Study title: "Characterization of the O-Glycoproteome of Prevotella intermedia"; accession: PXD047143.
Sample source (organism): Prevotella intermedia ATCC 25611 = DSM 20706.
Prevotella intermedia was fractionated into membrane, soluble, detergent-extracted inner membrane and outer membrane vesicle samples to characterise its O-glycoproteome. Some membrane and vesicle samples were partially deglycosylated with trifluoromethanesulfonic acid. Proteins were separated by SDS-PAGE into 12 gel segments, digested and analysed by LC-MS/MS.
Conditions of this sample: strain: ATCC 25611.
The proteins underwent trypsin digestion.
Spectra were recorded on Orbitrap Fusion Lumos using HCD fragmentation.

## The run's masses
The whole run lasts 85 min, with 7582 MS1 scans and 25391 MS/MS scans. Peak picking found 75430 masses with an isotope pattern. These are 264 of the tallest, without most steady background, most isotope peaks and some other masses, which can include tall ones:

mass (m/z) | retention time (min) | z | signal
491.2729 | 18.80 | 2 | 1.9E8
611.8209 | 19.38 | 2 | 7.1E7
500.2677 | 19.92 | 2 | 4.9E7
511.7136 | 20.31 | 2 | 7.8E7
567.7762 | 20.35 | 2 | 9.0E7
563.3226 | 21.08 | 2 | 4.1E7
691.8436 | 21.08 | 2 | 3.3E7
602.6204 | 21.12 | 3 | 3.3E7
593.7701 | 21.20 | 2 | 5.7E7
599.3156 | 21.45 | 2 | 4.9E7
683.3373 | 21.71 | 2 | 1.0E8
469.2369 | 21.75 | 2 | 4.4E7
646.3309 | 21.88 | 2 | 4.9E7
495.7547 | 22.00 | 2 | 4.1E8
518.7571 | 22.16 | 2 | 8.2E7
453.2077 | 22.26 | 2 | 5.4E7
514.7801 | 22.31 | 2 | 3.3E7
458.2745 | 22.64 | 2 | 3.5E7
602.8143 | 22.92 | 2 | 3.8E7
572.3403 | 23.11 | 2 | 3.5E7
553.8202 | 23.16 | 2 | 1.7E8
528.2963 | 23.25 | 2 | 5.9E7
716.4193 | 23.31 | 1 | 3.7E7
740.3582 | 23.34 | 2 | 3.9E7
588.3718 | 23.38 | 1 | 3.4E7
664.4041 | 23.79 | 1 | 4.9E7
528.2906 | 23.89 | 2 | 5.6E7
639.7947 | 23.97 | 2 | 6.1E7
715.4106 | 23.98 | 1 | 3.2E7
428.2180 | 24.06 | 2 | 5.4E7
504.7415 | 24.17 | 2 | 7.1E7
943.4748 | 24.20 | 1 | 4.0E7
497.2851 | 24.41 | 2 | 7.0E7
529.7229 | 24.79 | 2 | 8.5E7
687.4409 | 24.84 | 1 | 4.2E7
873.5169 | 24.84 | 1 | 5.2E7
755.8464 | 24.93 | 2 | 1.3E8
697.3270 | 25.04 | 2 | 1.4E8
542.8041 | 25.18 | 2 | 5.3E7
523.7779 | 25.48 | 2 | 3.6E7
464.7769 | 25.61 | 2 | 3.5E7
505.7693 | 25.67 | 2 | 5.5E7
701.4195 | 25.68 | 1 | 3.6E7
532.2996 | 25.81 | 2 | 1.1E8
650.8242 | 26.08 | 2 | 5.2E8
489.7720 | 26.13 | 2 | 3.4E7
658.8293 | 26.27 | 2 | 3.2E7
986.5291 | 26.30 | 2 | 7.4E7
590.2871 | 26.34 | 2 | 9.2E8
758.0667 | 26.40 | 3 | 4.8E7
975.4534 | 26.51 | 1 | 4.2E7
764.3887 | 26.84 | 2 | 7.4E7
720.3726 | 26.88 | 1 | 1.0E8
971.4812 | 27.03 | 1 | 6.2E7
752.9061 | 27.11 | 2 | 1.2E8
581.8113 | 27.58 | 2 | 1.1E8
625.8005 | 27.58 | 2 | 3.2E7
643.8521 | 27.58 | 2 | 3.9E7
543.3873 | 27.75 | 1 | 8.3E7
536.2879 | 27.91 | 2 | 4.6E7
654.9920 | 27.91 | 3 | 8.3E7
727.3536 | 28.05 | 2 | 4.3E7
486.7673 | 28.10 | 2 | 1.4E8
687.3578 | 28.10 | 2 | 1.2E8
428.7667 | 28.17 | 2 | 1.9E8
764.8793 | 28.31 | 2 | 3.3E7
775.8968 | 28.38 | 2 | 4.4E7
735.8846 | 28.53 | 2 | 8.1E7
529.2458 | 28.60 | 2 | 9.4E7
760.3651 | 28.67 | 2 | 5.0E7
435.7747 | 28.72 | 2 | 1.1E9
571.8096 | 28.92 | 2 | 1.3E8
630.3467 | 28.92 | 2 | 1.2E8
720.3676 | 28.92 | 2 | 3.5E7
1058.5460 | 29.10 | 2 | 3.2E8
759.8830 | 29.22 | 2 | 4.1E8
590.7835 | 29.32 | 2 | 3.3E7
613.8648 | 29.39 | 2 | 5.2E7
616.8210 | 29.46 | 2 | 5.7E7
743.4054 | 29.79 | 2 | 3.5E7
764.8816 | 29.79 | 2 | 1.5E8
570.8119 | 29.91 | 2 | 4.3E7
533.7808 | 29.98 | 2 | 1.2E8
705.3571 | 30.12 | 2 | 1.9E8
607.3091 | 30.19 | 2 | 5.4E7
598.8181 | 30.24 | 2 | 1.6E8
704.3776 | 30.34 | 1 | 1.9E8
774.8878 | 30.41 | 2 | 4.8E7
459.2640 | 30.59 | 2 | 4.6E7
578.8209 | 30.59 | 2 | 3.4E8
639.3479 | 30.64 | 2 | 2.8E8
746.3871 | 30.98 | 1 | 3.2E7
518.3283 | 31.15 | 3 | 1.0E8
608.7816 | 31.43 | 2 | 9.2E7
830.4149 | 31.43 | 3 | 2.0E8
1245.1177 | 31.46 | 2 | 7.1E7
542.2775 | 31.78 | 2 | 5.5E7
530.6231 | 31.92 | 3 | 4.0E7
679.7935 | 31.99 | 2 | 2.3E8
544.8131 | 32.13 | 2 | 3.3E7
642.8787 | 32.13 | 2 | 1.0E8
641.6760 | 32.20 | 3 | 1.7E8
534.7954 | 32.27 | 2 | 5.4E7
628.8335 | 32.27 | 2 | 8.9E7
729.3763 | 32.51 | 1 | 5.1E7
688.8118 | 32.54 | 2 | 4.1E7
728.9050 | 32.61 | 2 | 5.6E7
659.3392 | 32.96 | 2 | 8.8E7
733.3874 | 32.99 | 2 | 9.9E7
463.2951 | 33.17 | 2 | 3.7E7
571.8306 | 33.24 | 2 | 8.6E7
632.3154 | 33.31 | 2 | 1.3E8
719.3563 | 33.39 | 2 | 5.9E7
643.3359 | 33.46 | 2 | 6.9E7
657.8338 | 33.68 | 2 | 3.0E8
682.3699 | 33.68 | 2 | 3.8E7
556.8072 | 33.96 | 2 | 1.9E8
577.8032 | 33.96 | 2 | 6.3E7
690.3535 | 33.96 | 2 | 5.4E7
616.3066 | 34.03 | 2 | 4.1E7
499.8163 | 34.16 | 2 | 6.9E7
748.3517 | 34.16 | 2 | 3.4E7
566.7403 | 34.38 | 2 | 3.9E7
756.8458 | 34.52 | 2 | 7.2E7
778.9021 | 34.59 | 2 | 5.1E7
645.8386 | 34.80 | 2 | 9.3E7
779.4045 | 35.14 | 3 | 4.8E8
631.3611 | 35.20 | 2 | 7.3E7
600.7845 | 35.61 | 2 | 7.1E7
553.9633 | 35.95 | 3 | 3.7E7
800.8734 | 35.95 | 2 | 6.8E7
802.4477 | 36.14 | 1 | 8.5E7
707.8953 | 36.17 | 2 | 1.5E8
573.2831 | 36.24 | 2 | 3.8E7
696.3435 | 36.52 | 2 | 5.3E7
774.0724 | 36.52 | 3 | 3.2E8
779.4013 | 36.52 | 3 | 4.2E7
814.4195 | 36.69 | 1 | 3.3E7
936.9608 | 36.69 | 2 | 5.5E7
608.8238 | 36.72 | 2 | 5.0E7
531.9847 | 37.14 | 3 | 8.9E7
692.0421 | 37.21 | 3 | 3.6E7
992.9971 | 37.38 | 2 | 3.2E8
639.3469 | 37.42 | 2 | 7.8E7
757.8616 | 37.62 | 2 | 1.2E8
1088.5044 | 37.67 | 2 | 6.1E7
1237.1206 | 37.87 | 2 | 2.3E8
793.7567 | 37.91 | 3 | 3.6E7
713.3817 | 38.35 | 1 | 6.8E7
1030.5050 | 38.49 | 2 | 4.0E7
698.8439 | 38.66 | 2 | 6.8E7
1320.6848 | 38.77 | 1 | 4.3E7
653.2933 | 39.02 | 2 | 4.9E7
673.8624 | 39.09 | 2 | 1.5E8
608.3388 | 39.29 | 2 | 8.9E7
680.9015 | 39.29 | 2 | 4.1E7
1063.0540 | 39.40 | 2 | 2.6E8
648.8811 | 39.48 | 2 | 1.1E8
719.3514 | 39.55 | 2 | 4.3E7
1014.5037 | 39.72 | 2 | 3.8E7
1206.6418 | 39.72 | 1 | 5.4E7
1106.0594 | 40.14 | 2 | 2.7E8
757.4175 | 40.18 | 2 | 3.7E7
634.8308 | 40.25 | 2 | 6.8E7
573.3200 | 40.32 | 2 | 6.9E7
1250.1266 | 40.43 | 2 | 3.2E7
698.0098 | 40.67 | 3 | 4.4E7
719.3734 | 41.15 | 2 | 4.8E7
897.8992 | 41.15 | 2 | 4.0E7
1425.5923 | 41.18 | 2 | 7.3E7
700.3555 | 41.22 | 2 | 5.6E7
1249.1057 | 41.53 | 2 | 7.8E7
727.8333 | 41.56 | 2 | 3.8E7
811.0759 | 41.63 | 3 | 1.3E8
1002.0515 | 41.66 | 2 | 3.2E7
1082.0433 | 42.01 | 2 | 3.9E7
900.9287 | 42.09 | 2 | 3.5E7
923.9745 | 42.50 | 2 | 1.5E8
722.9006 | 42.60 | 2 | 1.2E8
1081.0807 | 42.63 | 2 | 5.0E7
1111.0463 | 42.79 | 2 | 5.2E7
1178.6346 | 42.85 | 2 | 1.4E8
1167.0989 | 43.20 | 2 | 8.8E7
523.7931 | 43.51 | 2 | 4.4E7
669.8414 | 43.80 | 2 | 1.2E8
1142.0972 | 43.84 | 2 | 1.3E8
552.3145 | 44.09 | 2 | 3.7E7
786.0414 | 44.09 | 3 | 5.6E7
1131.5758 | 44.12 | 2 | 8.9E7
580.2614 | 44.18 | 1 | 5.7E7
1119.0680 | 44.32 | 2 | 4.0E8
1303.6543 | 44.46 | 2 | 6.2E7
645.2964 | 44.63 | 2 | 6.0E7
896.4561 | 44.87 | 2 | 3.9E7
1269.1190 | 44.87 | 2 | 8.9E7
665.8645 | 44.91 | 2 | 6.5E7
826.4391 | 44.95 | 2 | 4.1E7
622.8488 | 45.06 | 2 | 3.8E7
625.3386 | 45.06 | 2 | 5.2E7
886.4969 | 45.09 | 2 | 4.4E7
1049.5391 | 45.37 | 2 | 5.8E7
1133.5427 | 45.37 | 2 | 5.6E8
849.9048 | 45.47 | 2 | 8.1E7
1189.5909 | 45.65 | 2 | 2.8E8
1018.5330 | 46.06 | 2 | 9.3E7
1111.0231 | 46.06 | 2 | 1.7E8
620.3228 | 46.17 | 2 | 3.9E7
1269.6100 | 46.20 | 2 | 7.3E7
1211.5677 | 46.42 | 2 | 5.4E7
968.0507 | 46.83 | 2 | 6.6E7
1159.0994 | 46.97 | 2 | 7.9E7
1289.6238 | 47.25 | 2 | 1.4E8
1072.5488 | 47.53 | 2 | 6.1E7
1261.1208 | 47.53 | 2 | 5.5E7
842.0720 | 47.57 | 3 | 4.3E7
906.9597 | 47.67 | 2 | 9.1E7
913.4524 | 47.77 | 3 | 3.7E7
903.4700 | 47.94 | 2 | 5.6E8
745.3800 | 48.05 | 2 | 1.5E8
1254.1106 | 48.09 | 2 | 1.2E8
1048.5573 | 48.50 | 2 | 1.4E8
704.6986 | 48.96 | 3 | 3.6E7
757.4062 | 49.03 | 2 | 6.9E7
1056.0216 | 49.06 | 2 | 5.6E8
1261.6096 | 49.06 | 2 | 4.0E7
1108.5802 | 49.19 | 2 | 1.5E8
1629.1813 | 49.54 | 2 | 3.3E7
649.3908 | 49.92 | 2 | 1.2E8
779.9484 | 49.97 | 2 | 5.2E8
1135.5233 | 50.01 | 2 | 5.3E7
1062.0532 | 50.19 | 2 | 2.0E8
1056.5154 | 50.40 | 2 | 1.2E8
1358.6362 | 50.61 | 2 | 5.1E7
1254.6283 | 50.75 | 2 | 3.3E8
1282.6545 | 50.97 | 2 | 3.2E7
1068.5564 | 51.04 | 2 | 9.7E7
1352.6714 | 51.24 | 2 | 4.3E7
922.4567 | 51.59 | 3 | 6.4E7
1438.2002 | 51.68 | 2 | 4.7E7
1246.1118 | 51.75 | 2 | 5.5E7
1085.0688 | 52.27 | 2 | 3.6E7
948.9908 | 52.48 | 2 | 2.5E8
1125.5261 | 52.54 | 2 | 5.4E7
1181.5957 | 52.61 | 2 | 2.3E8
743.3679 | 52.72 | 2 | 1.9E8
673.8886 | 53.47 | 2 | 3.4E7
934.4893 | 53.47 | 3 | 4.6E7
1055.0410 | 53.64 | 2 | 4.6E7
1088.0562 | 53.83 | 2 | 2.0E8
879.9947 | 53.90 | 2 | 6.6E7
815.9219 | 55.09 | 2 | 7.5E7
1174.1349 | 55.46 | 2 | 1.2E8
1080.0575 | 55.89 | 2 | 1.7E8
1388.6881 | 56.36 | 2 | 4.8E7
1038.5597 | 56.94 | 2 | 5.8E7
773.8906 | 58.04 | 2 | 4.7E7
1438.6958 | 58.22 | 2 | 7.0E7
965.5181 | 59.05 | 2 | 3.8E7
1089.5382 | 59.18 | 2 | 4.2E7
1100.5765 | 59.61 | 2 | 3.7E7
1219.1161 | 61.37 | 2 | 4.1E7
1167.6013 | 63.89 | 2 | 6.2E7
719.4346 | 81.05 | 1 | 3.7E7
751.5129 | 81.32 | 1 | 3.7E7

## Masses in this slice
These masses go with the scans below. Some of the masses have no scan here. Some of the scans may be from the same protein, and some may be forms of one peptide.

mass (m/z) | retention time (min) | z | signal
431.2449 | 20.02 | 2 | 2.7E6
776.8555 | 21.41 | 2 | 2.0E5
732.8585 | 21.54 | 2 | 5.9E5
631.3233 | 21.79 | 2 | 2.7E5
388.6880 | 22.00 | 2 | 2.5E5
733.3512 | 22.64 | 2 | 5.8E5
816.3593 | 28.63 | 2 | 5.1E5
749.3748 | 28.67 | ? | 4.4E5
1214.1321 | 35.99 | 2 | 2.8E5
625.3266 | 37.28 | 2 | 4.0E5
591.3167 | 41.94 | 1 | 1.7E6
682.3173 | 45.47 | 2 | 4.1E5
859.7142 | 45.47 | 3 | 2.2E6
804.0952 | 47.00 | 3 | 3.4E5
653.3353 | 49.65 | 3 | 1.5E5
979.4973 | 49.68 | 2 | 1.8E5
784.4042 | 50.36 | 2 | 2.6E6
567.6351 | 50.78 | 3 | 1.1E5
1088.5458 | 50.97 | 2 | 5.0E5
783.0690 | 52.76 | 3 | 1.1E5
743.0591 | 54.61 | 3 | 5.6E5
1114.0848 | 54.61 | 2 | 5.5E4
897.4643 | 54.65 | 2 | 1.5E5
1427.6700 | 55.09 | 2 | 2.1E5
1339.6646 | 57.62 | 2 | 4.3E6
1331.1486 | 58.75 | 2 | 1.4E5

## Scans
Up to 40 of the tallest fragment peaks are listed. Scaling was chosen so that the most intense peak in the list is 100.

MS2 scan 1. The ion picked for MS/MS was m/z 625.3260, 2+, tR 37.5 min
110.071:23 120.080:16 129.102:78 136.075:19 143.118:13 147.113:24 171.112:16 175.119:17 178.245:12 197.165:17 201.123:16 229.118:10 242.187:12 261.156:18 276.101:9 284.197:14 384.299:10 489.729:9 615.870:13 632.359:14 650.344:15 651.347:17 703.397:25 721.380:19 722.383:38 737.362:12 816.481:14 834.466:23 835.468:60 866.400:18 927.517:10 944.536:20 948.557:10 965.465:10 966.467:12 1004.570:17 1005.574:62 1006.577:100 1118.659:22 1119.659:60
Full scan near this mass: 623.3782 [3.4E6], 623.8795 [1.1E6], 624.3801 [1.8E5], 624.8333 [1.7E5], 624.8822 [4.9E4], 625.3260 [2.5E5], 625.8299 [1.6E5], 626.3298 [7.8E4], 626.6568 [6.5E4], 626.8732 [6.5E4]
Assignments:
  147.113 y1 +K
  261.156 y2 +N
  703.397 y6
  816.481 y7 +I
  944.536 y8 +Q
  129.102 y1-H2O
  927.517 y8-NH3
Peptide matches:
1) ASM[+15.9949]QIDLTINK - 90%

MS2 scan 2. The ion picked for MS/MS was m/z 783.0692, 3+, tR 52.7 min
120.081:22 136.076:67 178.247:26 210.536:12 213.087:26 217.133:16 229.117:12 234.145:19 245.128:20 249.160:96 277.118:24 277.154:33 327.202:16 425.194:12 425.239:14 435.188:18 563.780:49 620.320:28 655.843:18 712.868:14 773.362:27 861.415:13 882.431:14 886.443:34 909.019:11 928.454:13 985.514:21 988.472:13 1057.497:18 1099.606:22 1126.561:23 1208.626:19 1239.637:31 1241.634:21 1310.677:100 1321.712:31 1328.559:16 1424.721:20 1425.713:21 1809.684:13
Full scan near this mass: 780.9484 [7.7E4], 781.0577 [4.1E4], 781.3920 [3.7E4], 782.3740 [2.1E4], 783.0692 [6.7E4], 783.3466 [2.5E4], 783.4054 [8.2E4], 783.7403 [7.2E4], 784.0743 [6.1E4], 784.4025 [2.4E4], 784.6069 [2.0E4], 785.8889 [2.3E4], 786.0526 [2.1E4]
Assignments:
  234.145 y2 +SK
  773.362 y6
  886.443 y7 +I
  985.514 y8 +V
  1310.677 y11 +PDL
  655.843 y11 2+
  1424.721 y12 +N
  712.868 y12 2+
  277.154 b2 +YL
  249.160 a2
  213.087 internal PD
  229.117 internal EV
  277.118 internal FE
  327.202 internal VLN
  425.194 internal IC[+71.0371]H
  425.239 internal PDLV
  435.188 internal TGFE
  120.081 immonium F
  136.076 immonium Y
  1425.713 y12 M+1
Peptide matches:
1) YLTGFEVLNPDLVIC[+71.0371]HLDSK - 35%

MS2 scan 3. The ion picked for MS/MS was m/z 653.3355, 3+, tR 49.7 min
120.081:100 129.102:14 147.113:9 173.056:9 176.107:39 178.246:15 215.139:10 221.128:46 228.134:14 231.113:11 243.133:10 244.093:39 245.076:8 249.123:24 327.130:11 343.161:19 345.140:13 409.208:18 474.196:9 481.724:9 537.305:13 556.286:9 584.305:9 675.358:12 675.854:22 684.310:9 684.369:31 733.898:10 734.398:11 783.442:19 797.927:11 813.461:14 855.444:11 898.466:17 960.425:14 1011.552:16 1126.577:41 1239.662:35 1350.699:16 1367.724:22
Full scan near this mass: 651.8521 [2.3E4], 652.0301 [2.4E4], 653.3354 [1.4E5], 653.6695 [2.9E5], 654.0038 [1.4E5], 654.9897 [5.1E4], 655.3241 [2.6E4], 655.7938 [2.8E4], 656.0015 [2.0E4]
Assignments:
  147.113 y1 +K
  409.208 y3 +FD
  537.305 y4 +K
  684.369 y5 +F
  783.442 y6 +V
  898.466 y7 +D
  1011.552 y8 +L
  1126.577 y9 +D
  1239.662 y10 +L
  1367.724 y11 +Q
  733.898 y12 2+ +V
  797.927 y14 2+ +GA
  855.444 y15 2+ +D
  249.123 b2 +FT
  129.102 y1-H2O
  1350.699 y11-NH3
  675.358 y11-H2O 2+
  675.854 y11-NH3 2+
  231.113 b2-H2O
  474.196 b5-H2O
  221.128 a2
  173.056 internal DG
  228.134 internal VQ
  244.093 internal DGA
  343.161 internal DGAV
  345.140 internal TDGA
  120.081 immonium F
  734.398 y12 2+ M+1
Peptide matches:
1) FTDGAVQLDLDVFKFDK - 99%

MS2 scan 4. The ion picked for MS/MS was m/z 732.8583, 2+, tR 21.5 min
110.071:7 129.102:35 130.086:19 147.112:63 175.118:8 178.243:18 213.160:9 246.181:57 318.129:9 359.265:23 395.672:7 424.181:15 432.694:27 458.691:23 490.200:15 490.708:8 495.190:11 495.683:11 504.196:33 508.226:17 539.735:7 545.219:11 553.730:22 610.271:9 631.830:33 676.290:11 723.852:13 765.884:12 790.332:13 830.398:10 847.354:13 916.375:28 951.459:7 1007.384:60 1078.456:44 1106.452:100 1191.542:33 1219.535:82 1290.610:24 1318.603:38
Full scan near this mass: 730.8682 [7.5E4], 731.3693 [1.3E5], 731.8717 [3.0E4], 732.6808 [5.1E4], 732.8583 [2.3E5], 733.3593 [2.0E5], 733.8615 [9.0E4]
Assignments:
  147.112 y1 +K
  246.181 y2 +V
  359.265 y3 +L
  631.830 y11 2+
  676.290 b6
  790.332 b7 +N
  395.672 b7 2+
  847.354 b8 +G
  424.181 b8 2+
  1007.384 b9 +C[+57.0215]
  504.196 b9 2+
  1106.452 b10 +V
  553.730 b10 2+
  1219.535 b11 +L
  610.271 b11 2+
  1318.603 b12 +V
  129.102 y1-H2O
  130.086 y1-NH3
  495.190 b9-H2O 2+
  495.683 b9-NH3 2+
  545.219 b10-NH3 2+
  1078.456 a10
  1191.542 a11
  1290.610 a12
  723.852 p-H2O 2+
  213.160 internal VL
  318.129 internal ETS
Peptide matches:
1) SDRETSNGC[+57.0215]VLVK - 99%

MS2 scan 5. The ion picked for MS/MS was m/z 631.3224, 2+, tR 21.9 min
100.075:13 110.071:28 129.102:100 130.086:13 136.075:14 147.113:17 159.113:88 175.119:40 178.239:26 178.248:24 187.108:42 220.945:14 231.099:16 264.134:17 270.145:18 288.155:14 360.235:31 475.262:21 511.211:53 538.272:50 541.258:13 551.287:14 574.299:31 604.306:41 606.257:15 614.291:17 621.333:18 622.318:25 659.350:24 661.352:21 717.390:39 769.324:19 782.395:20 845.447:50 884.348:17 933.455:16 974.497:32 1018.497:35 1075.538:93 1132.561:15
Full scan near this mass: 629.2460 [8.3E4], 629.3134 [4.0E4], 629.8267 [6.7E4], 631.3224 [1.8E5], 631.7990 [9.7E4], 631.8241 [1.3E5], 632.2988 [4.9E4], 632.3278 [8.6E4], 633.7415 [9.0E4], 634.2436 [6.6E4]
Assignments:
  175.119 y1 +R
  360.235 y3 +GK
  475.262 y4 +D
  604.306 y5 +E
  717.390 y6 +L
  845.447 y7 +Q
  974.497 y8 +E
  1075.538 y9 +T
  538.272 y9 2+
  187.108 b2 +SV
  288.155 b3 +T
  270.145 b3-H2O
  159.113 a2
  622.318 p-H2O 2+
  231.099 internal TE
Peptide matches:
1) SVTEQLEDGKR - 99%

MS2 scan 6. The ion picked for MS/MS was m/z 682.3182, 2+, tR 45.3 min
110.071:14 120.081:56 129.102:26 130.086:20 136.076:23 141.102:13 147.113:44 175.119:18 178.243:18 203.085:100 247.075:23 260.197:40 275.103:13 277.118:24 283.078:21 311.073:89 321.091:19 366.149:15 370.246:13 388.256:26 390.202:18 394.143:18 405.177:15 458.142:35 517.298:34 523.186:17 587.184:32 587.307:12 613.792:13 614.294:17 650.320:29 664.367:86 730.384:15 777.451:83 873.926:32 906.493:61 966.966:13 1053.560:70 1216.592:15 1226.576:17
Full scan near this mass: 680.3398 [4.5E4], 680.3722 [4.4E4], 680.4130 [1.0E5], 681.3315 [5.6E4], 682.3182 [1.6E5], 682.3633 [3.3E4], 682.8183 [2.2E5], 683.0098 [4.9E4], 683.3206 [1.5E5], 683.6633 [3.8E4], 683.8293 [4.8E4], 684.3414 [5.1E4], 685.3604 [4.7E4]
Assignments:
  147.113 y1 +K
  260.197 y2 +L
  388.256 y3 +Q
  517.298 y4 +E
  664.367 y5 +F
  777.451 y6 +L
  906.493 y7 +E
  1053.560 y8 +F
  1216.592 y9 +M[+31.9898]
  311.073 b2 +M[+15.9949]M[+31.9898]
  458.142 b3 +F
  587.184 b4 +E
  129.102 y1-H2O
  130.086 y1-NH3
  370.246 y3-H2O
  247.075 b2-CH4SO
  394.143 b3-CH4SO
  523.186 b4-CH4SO
  283.078 a2
  650.320 p-CH4SO 2+
  277.118 internal FE
  390.202 internal FEL
  405.177 internal FEQ
  120.081 immonium F
Peptide matches:
1) M[+15.9949]M[+31.9898]FELFEQLK - 90%

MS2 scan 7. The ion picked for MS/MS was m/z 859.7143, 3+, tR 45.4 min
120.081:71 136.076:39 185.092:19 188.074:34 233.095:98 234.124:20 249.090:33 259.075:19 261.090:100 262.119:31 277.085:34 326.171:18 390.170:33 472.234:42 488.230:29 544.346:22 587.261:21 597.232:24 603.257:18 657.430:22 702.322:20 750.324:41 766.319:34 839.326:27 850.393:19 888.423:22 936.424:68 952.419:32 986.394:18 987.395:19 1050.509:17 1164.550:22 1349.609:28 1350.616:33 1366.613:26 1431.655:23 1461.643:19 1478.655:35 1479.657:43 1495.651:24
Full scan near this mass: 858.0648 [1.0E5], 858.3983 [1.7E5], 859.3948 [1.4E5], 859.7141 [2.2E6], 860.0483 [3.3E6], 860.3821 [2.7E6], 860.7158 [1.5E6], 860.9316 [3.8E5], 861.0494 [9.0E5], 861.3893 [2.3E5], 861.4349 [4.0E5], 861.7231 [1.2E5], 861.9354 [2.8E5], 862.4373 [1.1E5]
Assignments:
  472.234 y4
  587.261 y5 +D
  750.324 y6 +Y
  936.424 y8 +SV
  1349.609 y12
  1478.655 y13 +E
  277.085 b2 +M[+15.9949]E
  390.170 b3 +L
  839.326 b7
  986.394 b8 +F
  1461.643 y13-NH3
  259.075 b2-H2O
  326.171 b3-CH4SO
  249.090 a2
  234.124 internal NF-CO
  262.119 internal NF
  120.081 immonium F
  136.076 immonium Y
  987.395 b8 M+1
  1350.616 y12 M+1
  1479.657 y13 M+1
Peptide matches:
1) M[+15.9949]ELDGYNFIEGENLSVYDHMGK - 90%

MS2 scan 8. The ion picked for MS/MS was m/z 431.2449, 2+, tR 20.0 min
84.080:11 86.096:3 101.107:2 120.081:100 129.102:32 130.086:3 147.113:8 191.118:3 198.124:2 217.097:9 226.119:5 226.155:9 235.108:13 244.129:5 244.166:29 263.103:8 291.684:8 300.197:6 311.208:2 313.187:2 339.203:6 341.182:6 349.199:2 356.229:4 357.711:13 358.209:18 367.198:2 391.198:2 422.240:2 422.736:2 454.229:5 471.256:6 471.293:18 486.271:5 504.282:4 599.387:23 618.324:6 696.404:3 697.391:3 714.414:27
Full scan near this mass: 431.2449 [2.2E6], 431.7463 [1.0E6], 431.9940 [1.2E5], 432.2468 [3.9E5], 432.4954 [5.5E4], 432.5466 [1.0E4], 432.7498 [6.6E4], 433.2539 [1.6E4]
Assignments:
  147.113 y1 +K
  244.166 y2 +P
  358.209 y3 +N
  471.293 y4 +I
  599.387 y5 +K
  300.197 y5 2+
  714.414 y6 +D
  357.711 y6 2+
  263.103 b2 +FD
  391.198 b3 +K
  504.282 b4 +I
  618.324 b5 +N
  129.102 y1-H2O
  130.086 y1-NH3
  226.155 y2-H2O
  341.182 y3-NH3
  291.684 y5-NH3 2+
  696.404 y6-H2O
  697.391 y6-NH3
  349.199 y6-NH3 2+
  486.271 b4-H2O
  244.129 b4-NH3 2+
  235.108 a2
  422.240 p-H2O 2+
  422.736 p-NH3 2+
  356.229 internal KIN
  471.256 internal DKIN
  84.080 immonium K-NH3
  86.096 immonium L/I
  101.107 immonium K
  120.081 immonium F
Peptide matches:
1) FDKINPK - 99%

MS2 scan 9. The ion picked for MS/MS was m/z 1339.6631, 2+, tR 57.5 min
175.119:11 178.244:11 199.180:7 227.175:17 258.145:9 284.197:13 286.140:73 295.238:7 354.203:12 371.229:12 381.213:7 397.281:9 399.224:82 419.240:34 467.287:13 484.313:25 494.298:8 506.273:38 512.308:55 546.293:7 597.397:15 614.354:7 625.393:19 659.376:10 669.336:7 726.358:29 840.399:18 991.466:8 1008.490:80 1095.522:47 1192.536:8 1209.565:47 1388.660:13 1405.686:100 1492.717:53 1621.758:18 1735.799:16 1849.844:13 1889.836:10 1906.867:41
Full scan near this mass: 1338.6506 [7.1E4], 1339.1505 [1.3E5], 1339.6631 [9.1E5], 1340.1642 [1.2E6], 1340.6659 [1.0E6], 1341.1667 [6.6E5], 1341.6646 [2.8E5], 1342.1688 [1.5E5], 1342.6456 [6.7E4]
Assignments:
  175.119 y1 +R
  419.240 y3 +PF
  506.273 y4 +S
  669.336 y5 +Y
  726.358 y6 +G
  840.399 y7 +N
  1008.490 y9 +PA
  1095.522 y10 +S
  1209.565 y11 +N
  1405.686 y13 +PV
  1492.717 y14 +S
  1621.758 y15 +E
  1735.799 y16 +N
  1849.844 y17 +N
  1906.867 y18 +G
  286.140 b3 +DGI
  399.224 b4 +I
  512.308 b5 +L
  625.393 b6 +L
  991.466 y9-NH3
  1192.536 y11-NH3
  1388.660 y13-NH3
  1889.836 y18-NH3
  381.213 b4-H2O
  494.298 b5-H2O
  258.145 a3
  371.229 a4
  484.313 a5
  597.397 a6
  199.180 internal II-CO
  227.175 internal II
  284.197 internal GII
  397.281 internal GIIL
Peptide matches:
1) DGIILLFGNNESPVNSPANGYSPFR - 99%

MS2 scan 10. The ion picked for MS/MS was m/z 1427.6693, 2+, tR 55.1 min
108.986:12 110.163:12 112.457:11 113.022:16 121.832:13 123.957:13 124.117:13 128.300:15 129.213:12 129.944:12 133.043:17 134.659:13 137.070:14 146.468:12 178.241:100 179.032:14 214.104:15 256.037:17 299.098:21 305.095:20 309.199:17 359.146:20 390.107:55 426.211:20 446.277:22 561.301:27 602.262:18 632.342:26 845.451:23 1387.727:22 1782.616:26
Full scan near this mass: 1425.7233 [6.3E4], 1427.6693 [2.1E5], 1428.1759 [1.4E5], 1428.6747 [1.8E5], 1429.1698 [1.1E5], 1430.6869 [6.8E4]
Assignments:
  446.277 y3 +WLK
  561.301 y4 +D
  632.342 y5 +A
  845.451 y7 +NV
  1387.727 y12
  390.107 b3 +DNC[+57.0215]
  602.262 b5 +LV
  133.043 immonium C(cam)
Peptide matches:
1) DNC[+57.0215]LVDQEFQFAEGDKINVADWLK - 90%

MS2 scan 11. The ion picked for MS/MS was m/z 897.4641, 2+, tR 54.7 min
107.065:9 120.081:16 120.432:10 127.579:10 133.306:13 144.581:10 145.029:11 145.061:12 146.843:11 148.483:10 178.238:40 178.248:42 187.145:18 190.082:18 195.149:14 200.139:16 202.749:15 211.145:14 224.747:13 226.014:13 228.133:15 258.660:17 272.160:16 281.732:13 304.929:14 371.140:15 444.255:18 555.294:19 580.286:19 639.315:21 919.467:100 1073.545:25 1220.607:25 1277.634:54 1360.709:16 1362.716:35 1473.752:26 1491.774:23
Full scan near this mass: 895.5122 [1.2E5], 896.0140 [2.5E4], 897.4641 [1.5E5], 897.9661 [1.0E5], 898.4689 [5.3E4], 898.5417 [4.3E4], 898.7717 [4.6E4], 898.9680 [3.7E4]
Assignments:
  190.082 y2 +GN
  580.286 b4
  919.467 b7 +PLE
  1073.545 b9 +PG
  1220.607 b10 +F
  1277.634 b11 +G
  639.315 b11 2+
  1491.774 b13 +IT
  1473.752 b13-H2O
  211.145 internal PL
  272.160 internal GIT
  120.081 immonium F
Peptide matches:
1) FEFRPLEPGFGITIGN - 90%

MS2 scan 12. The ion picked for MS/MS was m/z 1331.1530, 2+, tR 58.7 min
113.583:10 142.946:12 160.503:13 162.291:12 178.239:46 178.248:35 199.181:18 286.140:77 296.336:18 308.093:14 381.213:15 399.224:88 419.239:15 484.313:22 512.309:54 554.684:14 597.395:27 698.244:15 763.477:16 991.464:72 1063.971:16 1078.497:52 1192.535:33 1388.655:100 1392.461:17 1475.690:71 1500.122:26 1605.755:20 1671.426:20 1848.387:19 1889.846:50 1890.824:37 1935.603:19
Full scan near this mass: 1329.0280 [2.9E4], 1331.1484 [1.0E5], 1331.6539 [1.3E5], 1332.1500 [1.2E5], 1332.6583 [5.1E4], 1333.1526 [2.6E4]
Assignments:
  419.239 y3 +PFR
  991.464 y9
  1078.497 y10 +S
  1192.535 y11 +N
  1388.655 y13 +PV
  1475.690 y14 +S
  1889.846 y18
  286.140 b3 +DGI
  399.224 b4 +I
  512.309 b5 +L
  381.213 b4-H2O
  484.313 a5
Peptide matches:
1) DGIILLFGNNESPVNSPAN[-17.0265]GYSPFR - 35%

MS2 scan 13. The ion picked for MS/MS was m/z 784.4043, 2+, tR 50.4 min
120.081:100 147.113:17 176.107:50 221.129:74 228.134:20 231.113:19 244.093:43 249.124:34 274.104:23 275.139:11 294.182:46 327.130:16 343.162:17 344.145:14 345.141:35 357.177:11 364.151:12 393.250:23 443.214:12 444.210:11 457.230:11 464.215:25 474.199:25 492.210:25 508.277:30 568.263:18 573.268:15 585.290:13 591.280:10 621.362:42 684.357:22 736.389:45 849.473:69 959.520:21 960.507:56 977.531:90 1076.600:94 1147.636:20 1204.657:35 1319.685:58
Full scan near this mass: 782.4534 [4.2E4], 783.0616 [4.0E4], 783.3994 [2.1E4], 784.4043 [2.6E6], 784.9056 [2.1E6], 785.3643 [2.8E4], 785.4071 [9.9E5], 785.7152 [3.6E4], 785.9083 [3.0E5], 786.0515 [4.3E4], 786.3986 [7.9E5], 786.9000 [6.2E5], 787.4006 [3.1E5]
Relative to scan 3, this peptide measures about 390.19 Da lighter. Shared peaks include that scan's b2 and y1. Shifted by that mass: scan 3's y5 to 294.182 (y2 here), y6 to 393.250 (y3 here), y7 to 508.277 (y4 here), y8 to 621.362 (y5 here), y9 to 736.389 (y6 here).
Assignments:
  147.113 y1 +K
  294.182 y2 +F
  393.250 y3 +V
  508.277 y4 +D
  621.362 y5 +L
  736.389 y6 +D
  849.473 y7 +L
  977.531 y8 +Q
  1076.600 y9 +V
  1147.636 y10 +A
  1204.657 y11 +G
  1319.685 y12 +D
  249.124 b2 +FT
  364.151 b3 +D
  492.210 b5 +GA
  591.280 b6 +V
  959.520 y8-H2O
  960.507 y8-NH3
  231.113 b2-H2O
  474.199 b5-H2O
  573.268 b6-H2O
  221.129 a2
  464.215 a5
  228.134 internal VQ
  244.093 internal DGA
  274.104 internal TDG
  343.162 internal DGAV
  344.145 internal DLD
  345.141 internal TDGA
  357.177 internal QLD
  443.214 internal DLDV
  457.230 internal LDLD
  120.081 immonium F
Peptide matches:
1) FTDGAVQLDLDVFK - 99%

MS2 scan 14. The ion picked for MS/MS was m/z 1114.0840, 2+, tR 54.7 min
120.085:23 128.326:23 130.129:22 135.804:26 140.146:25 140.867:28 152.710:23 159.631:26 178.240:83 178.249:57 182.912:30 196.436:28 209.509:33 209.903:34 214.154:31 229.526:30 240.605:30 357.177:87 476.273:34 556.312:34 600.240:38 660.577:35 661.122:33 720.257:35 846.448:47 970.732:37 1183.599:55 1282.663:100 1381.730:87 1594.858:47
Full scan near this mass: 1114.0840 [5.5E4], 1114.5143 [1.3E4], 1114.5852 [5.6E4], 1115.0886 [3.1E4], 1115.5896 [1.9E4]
Assignments:
  476.273 y4
  1183.599 y11
  1282.663 y12 +V
  1594.858 y15 +NVV
  357.177 b3 +QLD
  846.448 b7
  1381.730 b12
  214.154 a2
Peptide matches:
1) QLDIYNVVVEAHDAALELSK - 90%

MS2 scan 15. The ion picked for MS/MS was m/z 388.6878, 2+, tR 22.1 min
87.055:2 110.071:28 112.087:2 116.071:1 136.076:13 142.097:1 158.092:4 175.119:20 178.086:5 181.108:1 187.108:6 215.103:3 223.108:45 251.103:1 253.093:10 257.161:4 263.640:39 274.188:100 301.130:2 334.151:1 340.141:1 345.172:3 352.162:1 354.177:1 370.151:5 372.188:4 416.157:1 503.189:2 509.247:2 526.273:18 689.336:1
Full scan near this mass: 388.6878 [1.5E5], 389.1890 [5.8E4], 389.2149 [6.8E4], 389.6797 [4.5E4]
Assignments: -
Peptide matches: none found

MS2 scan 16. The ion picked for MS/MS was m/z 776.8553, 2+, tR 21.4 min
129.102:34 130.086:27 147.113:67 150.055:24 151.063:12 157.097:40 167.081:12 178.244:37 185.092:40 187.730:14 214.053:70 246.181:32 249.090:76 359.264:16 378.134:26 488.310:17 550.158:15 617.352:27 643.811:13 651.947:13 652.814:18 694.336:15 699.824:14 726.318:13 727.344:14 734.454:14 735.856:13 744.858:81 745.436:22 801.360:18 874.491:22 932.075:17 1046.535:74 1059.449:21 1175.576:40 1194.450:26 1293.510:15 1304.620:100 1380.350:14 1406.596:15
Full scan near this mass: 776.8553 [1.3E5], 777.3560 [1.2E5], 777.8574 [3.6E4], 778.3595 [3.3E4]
Assignments:
  147.113 y1 +K
  246.181 y2 +V
  359.264 y3 +L
  488.310 y4 +E
  617.352 y5 +E
  874.491 y7 +EK
  1046.535 y9 +GD
  1175.576 y10 +E
  1304.620 y11 +E
  652.814 y11 2+
  249.090 b2 +TM[+15.9949]
  378.134 b3 +E
  1194.450 b10
  1406.596 b12 +LV
  129.102 y1-H2O
  130.086 y1-NH3
  643.811 y11-H2O 2+
  185.092 b2-CH4SO
  744.858 p-CH4SO 2+
Peptide matches:
1) TM[+15.9949]EEGDEKEELVK - 99%

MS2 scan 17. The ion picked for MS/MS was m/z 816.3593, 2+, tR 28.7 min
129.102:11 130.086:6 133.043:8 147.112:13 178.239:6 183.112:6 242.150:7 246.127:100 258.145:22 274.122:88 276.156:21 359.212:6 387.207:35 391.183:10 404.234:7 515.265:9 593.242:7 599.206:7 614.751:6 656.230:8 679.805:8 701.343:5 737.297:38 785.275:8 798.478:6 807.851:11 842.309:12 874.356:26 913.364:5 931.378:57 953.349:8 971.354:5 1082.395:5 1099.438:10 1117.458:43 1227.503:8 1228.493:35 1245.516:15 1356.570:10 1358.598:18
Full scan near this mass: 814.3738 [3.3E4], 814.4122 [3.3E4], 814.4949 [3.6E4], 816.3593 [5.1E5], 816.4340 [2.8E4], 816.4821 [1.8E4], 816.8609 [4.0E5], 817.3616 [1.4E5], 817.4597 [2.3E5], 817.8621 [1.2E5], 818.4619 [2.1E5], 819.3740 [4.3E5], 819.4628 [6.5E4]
Assignments:
  147.112 y1 +K
  276.156 y2 +E
  391.183 y3 +D
  593.242 y5 +SD
  737.297 y7 +GS
  874.356 y8 +H
  931.378 y9 +G
  1117.458 y10 +W
  1245.516 y11 +Q
  1358.598 y12 +I
  679.805 y12 2+
  274.122 b2 +C[+57.0215]L
  387.207 b3 +I
  515.265 b4 +Q
  701.343 b5 +W
  1356.570 b12
  129.102 y1-H2O
  130.086 y1-NH3
  258.145 y2-H2O
  913.364 y9-H2O
  1099.438 y10-H2O
  1227.503 y11-H2O
  1228.493 y11-NH3
  614.751 y11-NH3 2+
  133.043 a1
  246.127 a2
  359.212 a3
  807.851 p-NH3 2+
  242.150 internal IQ
Peptide matches:
1) C[+57.0215]LIQWGHGSSDDEK - 99%

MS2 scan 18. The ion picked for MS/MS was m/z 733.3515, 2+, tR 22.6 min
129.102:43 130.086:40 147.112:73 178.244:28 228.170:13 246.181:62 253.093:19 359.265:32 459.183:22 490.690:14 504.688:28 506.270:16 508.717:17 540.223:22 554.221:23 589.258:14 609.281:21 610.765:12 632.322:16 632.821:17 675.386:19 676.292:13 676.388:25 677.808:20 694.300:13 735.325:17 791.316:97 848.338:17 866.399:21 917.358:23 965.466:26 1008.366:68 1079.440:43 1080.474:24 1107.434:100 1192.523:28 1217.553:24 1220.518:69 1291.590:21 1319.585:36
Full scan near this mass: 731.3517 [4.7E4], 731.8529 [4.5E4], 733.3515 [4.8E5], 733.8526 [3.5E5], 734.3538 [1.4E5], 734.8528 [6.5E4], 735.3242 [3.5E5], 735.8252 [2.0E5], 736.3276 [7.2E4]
Relative to scan 4, this peptide measures about 0.99 Da heavier. Shared peaks include that scan's b6, y1, y2 and y3. Shifted by that mass, divided by the ion's charge: that scan's b7 to 791.316, b8 to 848.338, b9 to 1008.366, b9 2+ to 504.688, b10 to 1107.434.
Assignments:
  147.112 y1 +K
  246.181 y2 +V
  359.265 y3 +L
  675.386 y6 +GC[+57.0215]V
  632.322 y11 2+
  589.258 b5
  676.292 b6 +S
  791.316 b7 +N[+0.9840]
  848.338 b8 +G
  1008.366 b9 +C[+57.0215]
  504.688 b9 2+
  1107.434 b10 +V
  554.221 b10 2+
  1220.518 b11 +L
  610.765 b11 2+
  1319.585 b12 +V
  129.102 y1-H2O
  130.086 y1-NH3
  228.170 y2-H2O
  1079.440 a10
  1192.523 a11
  1291.590 a12
  632.821 y11 2+ M+1
Peptide matches:
1) SDRETSN[+0.9840]GC[+57.0215]VLVK - 99%

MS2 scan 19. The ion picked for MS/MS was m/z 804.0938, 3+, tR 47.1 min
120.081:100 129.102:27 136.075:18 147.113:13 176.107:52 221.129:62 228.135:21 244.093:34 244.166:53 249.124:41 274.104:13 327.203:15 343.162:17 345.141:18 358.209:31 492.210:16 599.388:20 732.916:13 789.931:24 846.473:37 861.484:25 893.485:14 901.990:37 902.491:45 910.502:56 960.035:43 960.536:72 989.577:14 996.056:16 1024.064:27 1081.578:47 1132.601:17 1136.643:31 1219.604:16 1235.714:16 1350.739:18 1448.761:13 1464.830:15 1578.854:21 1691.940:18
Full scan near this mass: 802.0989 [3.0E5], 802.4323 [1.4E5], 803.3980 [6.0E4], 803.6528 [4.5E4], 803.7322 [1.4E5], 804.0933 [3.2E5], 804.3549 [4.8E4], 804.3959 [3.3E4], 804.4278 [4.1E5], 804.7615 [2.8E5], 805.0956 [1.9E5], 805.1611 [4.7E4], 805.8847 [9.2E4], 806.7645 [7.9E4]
Relative to scan 3, this peptide measures about 452.27 Da heavier. Shared peaks include scan 3's b2 and y1. Moved by the same mass: that scan's y3 to 861.484 (y7 here), y4 to 989.577 (y8 here), y5 to 1136.643 (y9 here), y6 to 1235.714 (y10 here), y7 to 1350.739 (y11 here).
Assignments:
  147.113 y1 +K
  244.166 y2 +P
  358.209 y3 +N
  599.388 y5 +KI
  861.484 y7 +FD
  989.577 y8 +K
  1136.643 y9 +F
  1235.714 y10 +V
  1350.739 y11 +D
  1578.854 y13 +DL
  789.931 y13 2+
  1691.940 y14 +L
  846.473 y14 2+
  910.502 y15 2+ +Q
  960.035 y16 2+ +V
  1024.064 y18 2+ +GA
  1081.578 y19 2+ +D
  249.124 b2 +FT
  492.210 b5 +DGA
  129.102 y1-H2O
  901.990 y15-NH3 2+
  221.129 a2
  228.135 internal VQ
  244.093 internal DGA
  274.104 internal TDG
  343.162 internal DGAV
  345.141 internal TDGA
  120.081 immonium F
  902.491 y15-NH3 2+ M+1
  960.536 y16 2+ M+1
Peptide matches:
1) FTDGAVQLDLDVFKFDKINPK - 99%

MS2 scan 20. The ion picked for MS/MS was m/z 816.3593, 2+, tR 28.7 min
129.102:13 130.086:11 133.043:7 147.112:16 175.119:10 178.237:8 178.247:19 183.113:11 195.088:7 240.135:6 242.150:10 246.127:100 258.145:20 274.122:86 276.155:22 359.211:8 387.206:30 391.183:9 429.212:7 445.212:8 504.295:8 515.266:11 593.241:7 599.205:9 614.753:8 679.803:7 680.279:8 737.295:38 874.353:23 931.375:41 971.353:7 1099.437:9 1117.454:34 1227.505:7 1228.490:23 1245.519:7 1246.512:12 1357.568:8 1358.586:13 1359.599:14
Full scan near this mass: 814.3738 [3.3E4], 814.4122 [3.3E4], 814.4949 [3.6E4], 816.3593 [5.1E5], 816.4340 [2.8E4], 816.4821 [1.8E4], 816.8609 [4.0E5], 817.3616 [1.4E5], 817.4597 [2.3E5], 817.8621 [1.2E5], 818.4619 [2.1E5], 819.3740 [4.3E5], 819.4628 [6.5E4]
The same precursor as scan 17 and at about the same time. Recurring here: scan 17's y5, y7, y8, y9, y10, y11, y12 and y12 2+.
Assignments:
  147.112 y1 +K
  276.155 y2 +E
  391.183 y3 +D
  593.241 y5 +SD
  680.279 y6 +S
  737.295 y7 +G
  874.353 y8 +H
  931.375 y9 +G
  1117.454 y10 +W
  1245.519 y11 +Q
  1358.586 y12 +I
  679.803 y12 2+
  274.122 b2 +C[+57.0215]L
  387.206 b3 +I
  515.266 b4 +Q
  129.102 y1-H2O
  130.086 y1-NH3
  258.145 y2-H2O
  1099.437 y10-H2O
  1227.505 y11-H2O
  1228.490 y11-NH3
  614.753 y11-NH3 2+
  133.043 a1
  246.127 a2
  359.211 a3
  195.088 internal GH
  242.150 internal IQ
  1359.599 y12 M+1
Peptide matches:
1) C[+57.0215]LIQWGHGSSDDEK - 99%

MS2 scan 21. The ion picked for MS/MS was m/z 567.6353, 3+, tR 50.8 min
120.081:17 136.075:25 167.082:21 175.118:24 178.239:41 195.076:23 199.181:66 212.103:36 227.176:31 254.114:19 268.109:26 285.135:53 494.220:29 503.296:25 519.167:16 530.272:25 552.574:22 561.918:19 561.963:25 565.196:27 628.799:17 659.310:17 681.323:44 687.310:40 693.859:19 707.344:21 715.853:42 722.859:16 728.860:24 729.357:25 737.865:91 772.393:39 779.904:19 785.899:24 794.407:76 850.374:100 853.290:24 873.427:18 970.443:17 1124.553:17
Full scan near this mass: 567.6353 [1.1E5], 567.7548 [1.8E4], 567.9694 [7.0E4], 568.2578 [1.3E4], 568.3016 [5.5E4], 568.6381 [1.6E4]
Assignments: -
Peptide matches: not identified

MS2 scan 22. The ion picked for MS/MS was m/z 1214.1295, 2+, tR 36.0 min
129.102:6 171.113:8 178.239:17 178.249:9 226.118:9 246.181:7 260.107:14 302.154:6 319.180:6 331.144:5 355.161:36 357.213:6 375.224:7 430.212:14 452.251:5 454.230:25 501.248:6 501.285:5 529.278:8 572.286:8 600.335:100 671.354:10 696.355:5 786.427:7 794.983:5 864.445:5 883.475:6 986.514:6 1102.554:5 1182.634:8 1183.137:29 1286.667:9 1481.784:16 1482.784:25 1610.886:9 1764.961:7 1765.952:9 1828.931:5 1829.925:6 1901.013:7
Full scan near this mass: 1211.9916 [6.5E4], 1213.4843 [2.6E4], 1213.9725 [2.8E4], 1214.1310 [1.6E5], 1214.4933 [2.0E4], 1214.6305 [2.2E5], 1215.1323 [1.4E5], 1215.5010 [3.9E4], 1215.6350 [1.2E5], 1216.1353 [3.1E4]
Assignments:
  246.181 y2 +VK
  375.224 y3 +E
  600.335 y5 +PQ
  986.514 y9
  1481.784 y14
  171.113 b2 +VA
  302.154 b3 +M
  430.212 b4 +Q
  529.278 b5 +V
  671.354 b7 +AA
  129.102 y1-H2O
  357.213 y3-H2O
  501.285 a5
  226.118 internal PQ
  260.107 internal MQ
  331.144 internal AMQ
  355.161 internal PQE
  454.230 internal VPQE
  1482.784 y14 M+1
Peptide matches:
1) VAMQVAAM[+15.9949]KPVALDEASVPQEVK - 99%

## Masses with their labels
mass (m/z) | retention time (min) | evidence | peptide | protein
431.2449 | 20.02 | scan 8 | FDKINPK | DUF4290 domain-containing protein (A0AAD1BI97)
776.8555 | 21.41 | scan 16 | TM[+15.9949]EEGDEKEELVK | DUF4290 domain-containing protein (A0AAD1BI97)
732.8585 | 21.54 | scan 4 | SDRETSNGC[+57.0215]VLVK | tsf
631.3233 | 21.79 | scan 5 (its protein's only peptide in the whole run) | SVTEQLEDGKR | TIGR01212 family radical SAM protein (A0A2M8TM86) (rests on one peptide)
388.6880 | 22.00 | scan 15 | unknown | -
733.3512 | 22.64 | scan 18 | SDRETSN[+0.9840]GC[+57.0215]VLVK | tsf
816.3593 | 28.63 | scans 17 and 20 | C[+57.0215]LIQWGHGSSDDEK | DUF4290 domain-containing protein (A0AAD1BI97)
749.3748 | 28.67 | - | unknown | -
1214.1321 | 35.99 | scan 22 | VAMQVAAM[+15.9949]KPVALDEASVPQEVK | tsf
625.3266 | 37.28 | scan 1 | ASM[+15.9949]QIDLTINK | rpoA
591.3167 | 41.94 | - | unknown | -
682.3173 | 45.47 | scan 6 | M[+15.9949]M[+31.9898]FELFEQLK | DUF4290 domain-containing protein (A0AAD1BI97)
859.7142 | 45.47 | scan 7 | M[+15.9949]ELDGYNFIEGENLSVYDHMGK | a variant or close relative of tsf
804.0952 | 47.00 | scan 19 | FTDGAVQLDLDVFKFDKINPK | DUF4290 domain-containing protein (A0AAD1BI97)
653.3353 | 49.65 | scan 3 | FTDGAVQLDLDVFKFDK | DUF4290 domain-containing protein (A0AAD1BI97)
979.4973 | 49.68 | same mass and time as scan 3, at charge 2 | FTDGAVQLDLDVFKFDK | DUF4290 domain-containing protein (A0AAD1BI97)
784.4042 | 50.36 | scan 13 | FTDGAVQLDLDVFK | DUF4290 domain-containing protein (A0AAD1BI97)
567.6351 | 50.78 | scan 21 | unknown | -
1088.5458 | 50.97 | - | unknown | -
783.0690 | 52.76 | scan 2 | YLTGFEVLNPDLVIC[+71.0371]HLDSK (only a guess) | rpoA, if the peptide is right
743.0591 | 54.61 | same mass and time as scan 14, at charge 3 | QLDIYNVVVEAHDAALELSK | Xaa-Pro aminopeptidase (A0AAD1BK70)
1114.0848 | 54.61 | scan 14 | QLDIYNVVVEAHDAALELSK | Xaa-Pro aminopeptidase (A0AAD1BK70)
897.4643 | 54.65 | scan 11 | FEFRPLEPGFGITIGN | rpoA
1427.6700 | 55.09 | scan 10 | DNC[+57.0215]LVDQEFQFAEGDKINVADWLK | tsf
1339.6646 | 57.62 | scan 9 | DGIILLFGNNESPVNSPANGYSPFR | Xaa-Pro aminopeptidase (A0AAD1BK70)
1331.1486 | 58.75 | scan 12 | DGIILLFGNNESPVNSPAN[-17.0265]GYSPFR (only a guess) | Xaa-Pro aminopeptidase (A0AAD1BK70), if the peptide is right

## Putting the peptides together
- Scans 1 and 11: 2 peptides of DNA-directed RNA polymerase subunit alpha (rpoA, A0A2G8I966). These scans cover residues 24-39 and 138-148 of its 332 residues. Scan 2 may belong here too.
- Scans 3, 6, 8, 13, 16, 17, 19 and 20: 7 peptides of DUF4290 domain-containing protein (PI172_0533, A0AAD1BI97). These scans cover residues 116-138, 147-160 and 168-188 of its 200 residues.
- Scans 4, 7, 10, 18 and 22: 4 peptides of Elongation factor Ts (tsf, A0A2A6EEM9) or of its close relatives.
- Scans 9 and 14: 2 peptides of Xaa-Pro aminopeptidase (PI172_1019, A0AAD1BK70). These scans cover residues 24-48 and 280-299 of its 469 residues. Scan 12 may belong here too.